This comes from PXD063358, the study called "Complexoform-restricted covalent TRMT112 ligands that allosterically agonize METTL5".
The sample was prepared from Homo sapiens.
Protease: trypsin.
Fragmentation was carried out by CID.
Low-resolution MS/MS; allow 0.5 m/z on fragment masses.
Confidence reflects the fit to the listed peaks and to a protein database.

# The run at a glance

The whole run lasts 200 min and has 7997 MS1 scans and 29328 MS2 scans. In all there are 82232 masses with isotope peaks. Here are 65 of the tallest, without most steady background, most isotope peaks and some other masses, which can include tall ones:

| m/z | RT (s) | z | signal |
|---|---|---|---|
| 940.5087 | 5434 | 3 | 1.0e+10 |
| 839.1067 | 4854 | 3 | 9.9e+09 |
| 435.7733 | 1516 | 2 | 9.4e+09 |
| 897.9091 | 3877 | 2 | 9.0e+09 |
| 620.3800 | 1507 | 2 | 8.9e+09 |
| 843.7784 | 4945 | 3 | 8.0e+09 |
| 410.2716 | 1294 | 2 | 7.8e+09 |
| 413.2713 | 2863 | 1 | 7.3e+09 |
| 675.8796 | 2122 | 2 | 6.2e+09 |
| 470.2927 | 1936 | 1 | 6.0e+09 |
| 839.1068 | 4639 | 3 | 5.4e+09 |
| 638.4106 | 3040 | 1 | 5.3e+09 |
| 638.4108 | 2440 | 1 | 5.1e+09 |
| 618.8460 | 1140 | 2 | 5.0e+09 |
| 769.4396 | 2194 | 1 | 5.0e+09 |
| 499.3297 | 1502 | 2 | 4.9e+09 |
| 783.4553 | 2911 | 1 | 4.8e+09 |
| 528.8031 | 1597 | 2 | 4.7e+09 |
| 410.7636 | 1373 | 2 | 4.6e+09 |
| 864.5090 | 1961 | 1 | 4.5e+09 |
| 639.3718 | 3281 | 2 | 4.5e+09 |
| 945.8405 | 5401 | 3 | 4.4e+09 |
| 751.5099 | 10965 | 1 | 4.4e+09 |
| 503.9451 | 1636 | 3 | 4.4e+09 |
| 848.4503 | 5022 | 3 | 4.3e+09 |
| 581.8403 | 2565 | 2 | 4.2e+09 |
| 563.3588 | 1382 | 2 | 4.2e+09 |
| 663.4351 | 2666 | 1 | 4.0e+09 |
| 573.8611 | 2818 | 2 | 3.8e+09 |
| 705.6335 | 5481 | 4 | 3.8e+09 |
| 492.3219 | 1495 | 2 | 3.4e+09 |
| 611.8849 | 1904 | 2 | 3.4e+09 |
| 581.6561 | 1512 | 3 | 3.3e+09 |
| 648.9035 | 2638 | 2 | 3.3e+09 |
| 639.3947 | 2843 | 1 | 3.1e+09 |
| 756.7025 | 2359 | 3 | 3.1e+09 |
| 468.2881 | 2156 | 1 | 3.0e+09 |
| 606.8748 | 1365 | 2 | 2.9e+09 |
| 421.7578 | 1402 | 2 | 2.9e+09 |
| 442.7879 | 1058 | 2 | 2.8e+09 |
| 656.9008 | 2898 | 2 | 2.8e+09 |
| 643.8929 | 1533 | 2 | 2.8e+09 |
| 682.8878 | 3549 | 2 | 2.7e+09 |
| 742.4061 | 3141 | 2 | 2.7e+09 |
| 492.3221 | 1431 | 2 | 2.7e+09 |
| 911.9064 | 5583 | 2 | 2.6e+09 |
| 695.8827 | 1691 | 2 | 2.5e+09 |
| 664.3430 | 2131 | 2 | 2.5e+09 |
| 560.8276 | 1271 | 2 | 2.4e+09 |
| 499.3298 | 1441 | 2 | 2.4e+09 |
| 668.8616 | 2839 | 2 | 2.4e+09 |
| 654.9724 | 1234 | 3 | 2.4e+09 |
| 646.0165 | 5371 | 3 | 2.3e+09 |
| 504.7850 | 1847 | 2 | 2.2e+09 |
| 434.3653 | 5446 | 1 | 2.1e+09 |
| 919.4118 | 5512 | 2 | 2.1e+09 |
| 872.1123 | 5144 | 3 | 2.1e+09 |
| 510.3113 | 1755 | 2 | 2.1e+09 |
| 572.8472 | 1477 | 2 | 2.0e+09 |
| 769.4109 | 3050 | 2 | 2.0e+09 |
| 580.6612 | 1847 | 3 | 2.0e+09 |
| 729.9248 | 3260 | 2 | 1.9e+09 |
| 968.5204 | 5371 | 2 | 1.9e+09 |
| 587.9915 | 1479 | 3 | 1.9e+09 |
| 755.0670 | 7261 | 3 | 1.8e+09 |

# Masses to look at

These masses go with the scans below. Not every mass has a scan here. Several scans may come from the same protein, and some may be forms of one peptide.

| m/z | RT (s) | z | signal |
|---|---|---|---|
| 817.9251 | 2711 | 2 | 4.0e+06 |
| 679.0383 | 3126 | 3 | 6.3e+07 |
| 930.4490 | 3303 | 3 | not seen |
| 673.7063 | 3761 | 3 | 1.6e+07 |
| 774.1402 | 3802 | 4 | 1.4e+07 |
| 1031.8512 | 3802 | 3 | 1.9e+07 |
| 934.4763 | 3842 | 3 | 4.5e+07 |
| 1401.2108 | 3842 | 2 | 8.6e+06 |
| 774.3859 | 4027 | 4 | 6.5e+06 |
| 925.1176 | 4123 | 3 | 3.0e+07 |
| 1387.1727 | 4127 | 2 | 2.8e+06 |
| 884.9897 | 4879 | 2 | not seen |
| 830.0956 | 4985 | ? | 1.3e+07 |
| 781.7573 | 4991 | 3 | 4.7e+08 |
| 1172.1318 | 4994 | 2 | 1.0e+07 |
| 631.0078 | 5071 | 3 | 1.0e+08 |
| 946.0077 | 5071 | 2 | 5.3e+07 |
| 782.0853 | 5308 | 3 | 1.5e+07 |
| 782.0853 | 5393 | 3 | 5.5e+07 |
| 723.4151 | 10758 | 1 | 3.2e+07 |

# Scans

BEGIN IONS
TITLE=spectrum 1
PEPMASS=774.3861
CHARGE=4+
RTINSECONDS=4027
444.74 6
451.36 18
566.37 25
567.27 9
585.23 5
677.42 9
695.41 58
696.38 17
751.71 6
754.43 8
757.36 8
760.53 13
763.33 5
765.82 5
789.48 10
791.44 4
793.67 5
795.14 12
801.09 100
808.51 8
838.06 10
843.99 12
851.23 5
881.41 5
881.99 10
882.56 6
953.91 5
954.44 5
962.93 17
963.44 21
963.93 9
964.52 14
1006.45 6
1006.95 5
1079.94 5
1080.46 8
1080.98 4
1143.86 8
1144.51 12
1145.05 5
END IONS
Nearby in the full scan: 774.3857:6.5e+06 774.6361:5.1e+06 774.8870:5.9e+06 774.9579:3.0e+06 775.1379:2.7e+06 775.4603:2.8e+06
Call: (tmtpro)-N(deam)NVAIAVTYNHDGSYSM(ox)QIEDK(tmtpro)
Estimated probability: 0.60
Could also be: (tmtpro)-NN(deam)VAIAVTYNHDGSYSM(ox)QIEDK(tmtpro) (0.25); (tmtpro)-NNVAIAVTYN(deam)HDGSYSM(ox)QIEDK(tmtpro) (0.10)
The peaks do not settle the modification site.
Interpreted peaks for the leading candidate: 451.36 (y1), 566.37 (y2), 567.27 (y2 iso1), 677.42 (y3-18), 695.41 (y3), 696.38 (y3 iso1), 789.48 (a5), 791.44 (y4-17), 808.51 (y4), 838.06 (b13^2+), 881.41 (b14^2+), 963.44 (b15^2+), 1006.45 (b16^2+), 1080.46 (b17^2+), 1144.51 (b18^2+)

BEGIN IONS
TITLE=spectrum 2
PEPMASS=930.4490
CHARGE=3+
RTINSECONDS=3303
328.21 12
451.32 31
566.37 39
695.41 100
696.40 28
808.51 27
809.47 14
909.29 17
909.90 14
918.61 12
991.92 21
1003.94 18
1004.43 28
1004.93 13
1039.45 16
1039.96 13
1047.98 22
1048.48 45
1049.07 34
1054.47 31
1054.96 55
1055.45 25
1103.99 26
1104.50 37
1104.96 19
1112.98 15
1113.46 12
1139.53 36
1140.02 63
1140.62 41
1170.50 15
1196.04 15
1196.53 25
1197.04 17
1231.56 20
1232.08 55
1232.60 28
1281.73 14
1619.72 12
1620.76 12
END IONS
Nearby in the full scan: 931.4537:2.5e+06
Call: NNVAIAVTYNHDGSYSM(ox)QIEDK(tmtpro)
Estimated probability: 0.99
Could also be: none
Interpreted peaks: 328.21 (b3), 451.32 (y1), 566.37 (y2), 695.41 (y3), 696.40 (y3 iso1), 808.51 (y4), 809.47 (y4 iso1), 991.92 (b18^2+), 1004.43 (y14^2+), 1039.45 (b19-17^2+ or b19-18^2+), 1048.48 (b19^2+), 1054.96 (y15^2+), 1104.50 (y16^2+), 1112.98 (b20^2+), 1140.02 (y17^2+), 1170.50 (y7 or b21^2+), 1196.53 (y18^2+), 1232.08 (y19^2+), 1619.72 (b15), 1620.76 (b15 iso1)

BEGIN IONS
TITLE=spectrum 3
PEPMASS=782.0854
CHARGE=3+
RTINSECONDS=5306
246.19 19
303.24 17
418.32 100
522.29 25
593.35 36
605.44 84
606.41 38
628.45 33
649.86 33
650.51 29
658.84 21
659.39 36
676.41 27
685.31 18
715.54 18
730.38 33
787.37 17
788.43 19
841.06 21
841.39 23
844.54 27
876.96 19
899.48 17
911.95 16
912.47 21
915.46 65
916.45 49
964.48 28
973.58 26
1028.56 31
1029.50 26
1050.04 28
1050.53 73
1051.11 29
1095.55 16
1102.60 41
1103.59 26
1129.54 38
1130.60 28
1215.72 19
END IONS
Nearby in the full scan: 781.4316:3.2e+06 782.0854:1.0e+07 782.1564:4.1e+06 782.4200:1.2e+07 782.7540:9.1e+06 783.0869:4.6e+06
Call: (tmtpro)-IPLSQ(deam)EEITLQGHAFEAR
Estimated probability: 0.95
Could also be: none
Interpreted peaks: 246.19 (y2), 418.32 (b1), 522.29 (y4), 593.35 (y5), 628.45 (b3), 649.86 (b9-18^2+), 658.84 (b9^2+), 715.54 (b4 or b10^2+), 730.38 (y6), 787.37 (y7), 844.54 (b5), 876.96 (b13^2+), 912.47 (b14^2+), 915.46 (y8), 964.48 (y17^2+), 973.58 (b6), 1028.56 (y9), 1029.50 (y9 iso1), 1050.53 (b16^2+), 1102.60 (b7), 1103.59 (b7 iso1), 1129.54 (y10), 1130.60 (y10 iso1), 1215.72 (b8)

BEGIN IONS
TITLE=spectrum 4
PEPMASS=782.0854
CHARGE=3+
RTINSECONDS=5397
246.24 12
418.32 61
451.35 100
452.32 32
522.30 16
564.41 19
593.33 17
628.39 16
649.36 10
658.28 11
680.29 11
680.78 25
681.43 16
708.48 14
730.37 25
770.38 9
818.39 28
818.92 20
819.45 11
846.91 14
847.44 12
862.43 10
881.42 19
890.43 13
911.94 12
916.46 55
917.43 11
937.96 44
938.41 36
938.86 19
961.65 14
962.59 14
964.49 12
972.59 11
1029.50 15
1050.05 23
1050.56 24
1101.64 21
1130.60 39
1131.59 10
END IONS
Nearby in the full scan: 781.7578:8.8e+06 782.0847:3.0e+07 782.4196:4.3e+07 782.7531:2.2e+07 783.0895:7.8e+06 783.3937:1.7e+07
The same precursor as scan 3, but 2 min later. A modification may sit on another residue here, which would move the fragments between the two sites. Shared peaks include that scan's b1, b3, b16^2+, y2, y4, y5 and y6.
Call: (tmtpro)-IPLSQEEITLQ(deam)GHAFEAR
Estimated probability: 0.98
Could also be: none
Interpreted peaks: 246.24 (y2), 418.32 (b1), 522.30 (y4), 593.33 (y5), 628.39 (b3), 649.36 (b9-18^2+), 658.28 (b9^2+), 730.37 (y6), 770.38 (y7-17 or b11-18^2+), 911.94 (b14^2+), 916.46 (y8), 917.43 (y8 iso1), 972.59 (b6), 1029.50 (y9), 1050.05 (b16^2+), 1101.64 (b7), 1130.60 (y10), 1131.59 (y10 iso1)

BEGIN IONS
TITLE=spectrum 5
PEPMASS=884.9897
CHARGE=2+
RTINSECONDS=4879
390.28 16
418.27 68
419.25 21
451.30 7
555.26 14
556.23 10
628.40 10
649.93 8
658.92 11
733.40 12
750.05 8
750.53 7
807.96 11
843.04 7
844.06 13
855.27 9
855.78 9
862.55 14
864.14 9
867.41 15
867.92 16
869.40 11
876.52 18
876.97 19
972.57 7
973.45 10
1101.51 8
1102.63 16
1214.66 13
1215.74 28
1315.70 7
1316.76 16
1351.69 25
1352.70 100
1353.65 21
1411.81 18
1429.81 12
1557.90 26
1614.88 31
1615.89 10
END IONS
Against scan 4, this peptide measures about 575.27 Da lighter. The peaks in common include scan 4's b1, b3, b6 and b7. Shifted by that mass: scan 4's y10 to 555.26 (y5 here).
Call: (tmtpro)-IPLSQEEITLQGH
Estimated probability: 0.99
Could also be: none
Interpreted peaks: 390.28 (a1), 418.27 (b1), 419.25 (b1 iso1), 555.26 (y5), 628.40 (b3), 972.57 (b6), 1101.51 (b7), 1214.66 (b8), 1315.70 (b9), 1351.69 (y12), 1411.81 (b10-17)

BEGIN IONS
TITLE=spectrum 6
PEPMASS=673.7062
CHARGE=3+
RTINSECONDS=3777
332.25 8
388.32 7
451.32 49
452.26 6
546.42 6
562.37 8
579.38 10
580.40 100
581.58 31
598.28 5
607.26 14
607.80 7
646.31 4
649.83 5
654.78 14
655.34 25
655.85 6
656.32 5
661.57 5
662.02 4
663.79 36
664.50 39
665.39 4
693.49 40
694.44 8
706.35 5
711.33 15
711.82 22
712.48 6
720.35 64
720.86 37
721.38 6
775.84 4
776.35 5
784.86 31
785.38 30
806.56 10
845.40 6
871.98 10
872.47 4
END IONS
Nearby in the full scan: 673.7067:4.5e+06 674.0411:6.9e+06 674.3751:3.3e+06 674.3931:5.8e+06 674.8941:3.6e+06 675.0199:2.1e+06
Call: K(tmtpro)SFNDDAMLIEK(tmtpro)
Estimated probability: 0.75
Could also be: (tmtpro)-KSFNDDAMLIEK(tmtpro) (0.10)
The peaks do not settle the modification site.
Interpreted peaks for the leading candidate: 451.32 (y1), 452.26 (y1 iso1), 580.40 (y2), 581.58 (y2 iso1), 607.26 (b8^2+), 654.78 (b9-18^2+), 663.79 (b9^2+), 693.49 (y3), 694.44 (y3 iso1), 711.33 (b10-18^2+), 720.35 (b10^2+), 784.86 (b11^2+), 806.56 (y4)

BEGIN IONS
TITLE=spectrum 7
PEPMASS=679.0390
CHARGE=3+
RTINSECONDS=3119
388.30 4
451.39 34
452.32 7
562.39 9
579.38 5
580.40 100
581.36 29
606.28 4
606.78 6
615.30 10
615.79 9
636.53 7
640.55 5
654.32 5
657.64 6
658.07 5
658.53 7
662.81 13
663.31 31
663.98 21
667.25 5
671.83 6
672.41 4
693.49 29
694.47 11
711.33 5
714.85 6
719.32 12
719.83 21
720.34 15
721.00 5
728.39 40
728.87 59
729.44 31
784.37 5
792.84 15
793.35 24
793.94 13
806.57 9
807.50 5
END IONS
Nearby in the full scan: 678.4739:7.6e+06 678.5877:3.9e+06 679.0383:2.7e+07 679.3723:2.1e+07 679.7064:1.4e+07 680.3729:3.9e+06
Call: K(tmtpro)SFNDDAM(ox)LIEK(tmtpro)
Estimated probability: 0.55
Could also be: (tmtpro)-KSFNDDAM(ox)LIEK(tmtpro) (0.10)
The peaks do not settle the modification site.
Interpreted peaks for the leading candidate: 451.39 (y1), 452.32 (y1 iso1), 562.39 (y2-18), 580.40 (y2), 581.36 (y2 iso1), 615.30 (b8^2+), 671.83 (b9^2+), 693.49 (y3), 694.47 (y3 iso1), 728.87 (b10^2+), 792.84 (b11^2+ or y11-18^2+), 806.57 (y4), 807.50 (y4 iso1)

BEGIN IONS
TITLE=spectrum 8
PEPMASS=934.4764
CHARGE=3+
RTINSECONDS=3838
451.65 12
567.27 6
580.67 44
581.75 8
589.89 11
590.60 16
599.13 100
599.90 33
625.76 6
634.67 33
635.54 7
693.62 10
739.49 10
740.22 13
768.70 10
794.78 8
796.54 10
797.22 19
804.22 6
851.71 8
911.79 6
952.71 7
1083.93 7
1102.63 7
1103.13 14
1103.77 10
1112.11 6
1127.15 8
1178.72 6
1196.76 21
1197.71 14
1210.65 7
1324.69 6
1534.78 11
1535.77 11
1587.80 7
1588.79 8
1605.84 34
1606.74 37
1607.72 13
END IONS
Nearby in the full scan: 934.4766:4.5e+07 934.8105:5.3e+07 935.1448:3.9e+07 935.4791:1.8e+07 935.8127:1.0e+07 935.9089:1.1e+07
Call: YLSSVSSQETQGGPLAPM(ox)TGTIEK(tmtpro)
Estimated probability: 0.90
Could also be: none
Interpreted peaks: 451.65 (y1), 580.67 (y2), 581.75 (y2 iso1), 599.13 (y8^2+), 634.67 (b12^2+), 693.62 (y3), 739.49 (y11^2+), 796.54 (y13^2+), 851.71 (y5), 952.71 (y6), 1102.63 (b22-18^2+), 1178.72 (y8-18), 1196.76 (y8), 1197.71 (y8 iso1), 1210.65 (b11), 1324.69 (b13), 1534.78 (b15 or y12), 1587.80 (b16-18), 1605.84 (b16), 1606.74 (b16 iso1)

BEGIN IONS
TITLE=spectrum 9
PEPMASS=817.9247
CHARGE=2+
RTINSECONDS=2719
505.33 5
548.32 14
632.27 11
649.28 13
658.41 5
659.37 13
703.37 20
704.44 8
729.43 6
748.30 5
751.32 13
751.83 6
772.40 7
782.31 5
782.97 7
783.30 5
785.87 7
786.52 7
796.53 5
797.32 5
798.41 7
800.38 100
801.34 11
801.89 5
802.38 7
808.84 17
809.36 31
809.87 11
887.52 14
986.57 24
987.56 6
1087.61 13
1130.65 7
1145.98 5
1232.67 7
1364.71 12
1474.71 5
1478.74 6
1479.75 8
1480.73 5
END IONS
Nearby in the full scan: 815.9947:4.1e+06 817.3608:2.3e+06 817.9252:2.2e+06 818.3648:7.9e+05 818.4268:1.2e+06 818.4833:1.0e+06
Call: (tmtpro)-NNVAIAVTYNHD
Estimated probability: 0.99
Could also be: none
Interpreted peaks: 505.33 (a2), 548.32 (y4), 632.27 (b3), 649.28 (y5), 703.37 (b4), 704.44 (b4 iso1), 748.30 (y6), 751.32 (b11^2+), 798.41 (b5-18), 809.36 (precursor-18^2+), 887.52 (b6), 986.57 (b7), 987.56 (b7 iso1), 1087.61 (b8), 1232.67 (b9-18), 1364.71 (b10)

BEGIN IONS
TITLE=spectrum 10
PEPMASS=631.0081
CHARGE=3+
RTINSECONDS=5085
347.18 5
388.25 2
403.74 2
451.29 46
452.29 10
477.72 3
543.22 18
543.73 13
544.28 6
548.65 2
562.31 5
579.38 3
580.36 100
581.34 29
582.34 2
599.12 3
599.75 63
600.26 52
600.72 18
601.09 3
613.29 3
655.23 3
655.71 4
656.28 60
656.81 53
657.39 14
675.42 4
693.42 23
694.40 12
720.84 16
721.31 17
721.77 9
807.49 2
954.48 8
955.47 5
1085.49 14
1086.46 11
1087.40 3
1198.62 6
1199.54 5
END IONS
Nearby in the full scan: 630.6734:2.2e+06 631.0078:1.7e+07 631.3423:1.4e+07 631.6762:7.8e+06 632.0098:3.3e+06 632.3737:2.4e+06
Call: (tmtpro)-SFNDDAMLIEK(tmtpro)
Estimated probability: 0.99
Could also be: none
Interpreted peaks: 347.18 (y3^2+), 403.74 (y4^2+), 451.29 (y1), 452.29 (y1 iso1), 477.72 (b6^2+), 543.22 (b7^2+), 580.36 (y2), 581.34 (y2 iso1), 599.75 (b8^2+), 656.28 (b9^2+), 675.42 (y3-18), 693.42 (y3), 694.40 (y3 iso1), 721.31 (b10^2+), 954.48 (b6), 955.47 (b6 iso1), 1085.49 (b7), 1086.46 (b7 iso1), 1198.62 (b8), 1199.54 (b8 iso1)

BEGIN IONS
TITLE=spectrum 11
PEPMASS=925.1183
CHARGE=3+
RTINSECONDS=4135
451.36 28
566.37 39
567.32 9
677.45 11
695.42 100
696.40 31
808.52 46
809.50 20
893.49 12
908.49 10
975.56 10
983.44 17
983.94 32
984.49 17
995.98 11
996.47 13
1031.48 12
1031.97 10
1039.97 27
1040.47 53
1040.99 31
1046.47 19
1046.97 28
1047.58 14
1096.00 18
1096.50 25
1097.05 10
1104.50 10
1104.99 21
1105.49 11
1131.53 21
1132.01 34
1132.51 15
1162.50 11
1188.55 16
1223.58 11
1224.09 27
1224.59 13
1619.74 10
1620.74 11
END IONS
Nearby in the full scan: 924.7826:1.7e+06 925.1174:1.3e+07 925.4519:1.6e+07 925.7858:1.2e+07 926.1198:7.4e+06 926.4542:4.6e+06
Relative to scan 2, the neutral mass is about 15.99 Da lighter. Shared peaks include scan 2's b15, y1, y2, y3 and y4. Moved by the same mass, divided by the ion's charge: scan 2's b18^2+ to 983.94, b19^2+ to 1040.47, b20^2+ to 1104.99, y14^2+ to 995.98, y15^2+ to 1046.97.
Call: NNVAIAVTYNHDGSYSMQIEDK(tmtpro)
Estimated probability: 0.99
Could also be: none
Interpreted peaks: 451.36 (y1), 566.37 (y2), 567.32 (y2 iso1), 677.45 (y3-18), 695.42 (y3), 696.40 (y3 iso1), 808.52 (y4), 809.50 (y4 iso1), 983.94 (b18^2+), 995.98 (y14^2+), 1040.47 (b19^2+), 1046.97 (y15^2+), 1104.99 (b20^2+), 1132.01 (y17^2+), 1162.50 (b21^2+), 1188.55 (y18^2+), 1224.09 (y19^2+), 1619.74 (b15), 1620.74 (b15 iso1)

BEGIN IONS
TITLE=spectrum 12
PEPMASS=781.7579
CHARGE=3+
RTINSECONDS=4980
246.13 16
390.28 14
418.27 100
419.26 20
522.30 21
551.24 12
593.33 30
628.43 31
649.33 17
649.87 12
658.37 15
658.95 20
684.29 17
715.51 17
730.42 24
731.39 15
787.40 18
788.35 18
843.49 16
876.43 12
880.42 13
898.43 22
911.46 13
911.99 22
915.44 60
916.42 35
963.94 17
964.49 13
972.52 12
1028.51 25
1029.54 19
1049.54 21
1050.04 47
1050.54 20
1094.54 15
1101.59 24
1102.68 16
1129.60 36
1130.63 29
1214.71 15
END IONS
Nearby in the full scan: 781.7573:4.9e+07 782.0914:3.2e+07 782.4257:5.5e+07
Compared with scan 3, this peptide measures about 0.98 Da lighter. Recurring here: that scan's y2, y4, y5, y6, y7, y8, y9 and y10.
Call: (tmtpro)-IPLSQEEITLQGHAFEAR
Estimated probability: 0.99
Could also be: none
Interpreted peaks: 246.13 (y2), 390.28 (a1), 418.27 (b1), 419.26 (b1 iso1), 522.30 (y4), 593.33 (y5), 628.43 (b3), 649.33 (b9-18^2+), 658.37 (b9^2+), 715.51 (b4), 730.42 (y6), 731.39 (y6 iso1), 787.40 (y7), 843.49 (b5), 876.43 (b13^2+), 898.43 (y8-17), 911.99 (b14^2+), 915.44 (y8), 916.42 (y8 iso1), 963.94 (y17^2+), 972.52 (b6), 1028.51 (y9), 1029.54 (y9 iso1), 1050.04 (b16^2+), 1101.59 (b7), 1102.68 (b7 iso1), 1129.60 (y10), 1130.63 (y10 iso1), 1214.71 (b8)

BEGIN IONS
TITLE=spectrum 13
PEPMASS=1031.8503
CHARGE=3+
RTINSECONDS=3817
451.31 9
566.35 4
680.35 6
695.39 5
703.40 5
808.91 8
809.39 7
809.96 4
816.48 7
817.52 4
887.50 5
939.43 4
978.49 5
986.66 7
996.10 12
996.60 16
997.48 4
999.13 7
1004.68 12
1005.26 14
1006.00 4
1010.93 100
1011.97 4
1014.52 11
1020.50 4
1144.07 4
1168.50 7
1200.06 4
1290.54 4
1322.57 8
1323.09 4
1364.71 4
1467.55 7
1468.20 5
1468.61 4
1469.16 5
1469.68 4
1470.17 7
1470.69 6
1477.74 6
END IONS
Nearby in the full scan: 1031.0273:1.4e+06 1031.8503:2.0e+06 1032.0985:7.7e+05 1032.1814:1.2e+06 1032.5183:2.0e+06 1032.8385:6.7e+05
Relative to scan 2, this peptide measures about 304.20 Da heavier. Recurring here: scan 2's y1, y2 and y3.
Call: (tmtpro)-NNVAIAVTYNHDGSYSM(ox)QIEDK(tmtpro)
Estimated probability: 0.99
Could also be: none
Interpreted peaks: 451.31 (y1), 566.35 (y2), 695.39 (y3), 703.40 (b4), 808.91 (b12^2+), 816.48 (b5), 817.52 (b5 iso1), 887.50 (b6), 986.66 (b7), 1006.00 (b16^2+), 1200.06 (b19^2+), 1322.57 (b21^2+), 1364.71 (b10), 1477.74 (y10)

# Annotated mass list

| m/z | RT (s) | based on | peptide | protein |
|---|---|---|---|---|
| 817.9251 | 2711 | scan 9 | (tmtpro)-NNVAIAVTYNHD | MCCC1 |
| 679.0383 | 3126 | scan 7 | K(tmtpro)SFNDDAM(ox)LIEK(tmtpro) (uncertain) | MCCC1, if the peptide is right |
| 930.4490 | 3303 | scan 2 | NNVAIAVTYNHDGSYSM(ox)QIEDK(tmtpro) | MCCC1 |
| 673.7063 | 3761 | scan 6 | K(tmtpro)SFNDDAMLIEK(tmtpro) (site uncertain) | MCCC1 |
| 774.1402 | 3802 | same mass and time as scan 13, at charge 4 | (tmtpro)-NNVAIAVTYNHDGSYSM(ox)QIEDK(tmtpro) | MCCC1 |
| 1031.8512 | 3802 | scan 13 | (tmtpro)-NNVAIAVTYNHDGSYSM(ox)QIEDK(tmtpro) | MCCC1 |
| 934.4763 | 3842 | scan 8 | YLSSVSSQETQGGPLAPM(ox)TGTIEK(tmtpro) | MCCC1 |
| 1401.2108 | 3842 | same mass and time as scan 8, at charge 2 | YLSSVSSQETQGGPLAPM(ox)TGTIEK(tmtpro) | MCCC1 |
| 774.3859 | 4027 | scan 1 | (tmtpro)-N(deam)NVAIAVTYNHDGSYSM(ox)QIEDK(tmtpro) (site uncertain) | MCCC1 |
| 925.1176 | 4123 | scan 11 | NNVAIAVTYNHDGSYSMQIEDK(tmtpro) | MCCC1 |
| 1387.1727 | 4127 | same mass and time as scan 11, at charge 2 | NNVAIAVTYNHDGSYSMQIEDK(tmtpro) | MCCC1 |
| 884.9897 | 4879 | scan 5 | (tmtpro)-IPLSQEEITLQGH | MCCC1 |
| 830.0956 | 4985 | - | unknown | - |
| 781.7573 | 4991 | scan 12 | (tmtpro)-IPLSQEEITLQGHAFEAR | MCCC1 |
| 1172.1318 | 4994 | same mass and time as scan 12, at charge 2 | (tmtpro)-IPLSQEEITLQGHAFEAR | MCCC1 |
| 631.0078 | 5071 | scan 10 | (tmtpro)-SFNDDAMLIEK(tmtpro) | MCCC1 |
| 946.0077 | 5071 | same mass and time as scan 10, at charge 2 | (tmtpro)-SFNDDAMLIEK(tmtpro) | MCCC1 |
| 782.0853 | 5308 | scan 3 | (tmtpro)-IPLSQ(deam)EEITLQGHAFEAR | MCCC1 |
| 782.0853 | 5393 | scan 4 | (tmtpro)-IPLSQEEITLQ(deam)GHAFEAR | MCCC1 |
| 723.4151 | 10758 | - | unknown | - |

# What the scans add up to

- Scans 1, 2, 3, 4, 5, 6, 8, 9, 10, 11, 12 and 13: 7 peptides of Methylcrotonoyl-CoA carboxylase subunit alpha, mitochondrial (MCCC1, Q96RQ3). These scans cover residues 237-248, 368-385, 560-581 and 636-659 of its 725 residues. Scan 7 may belong here too.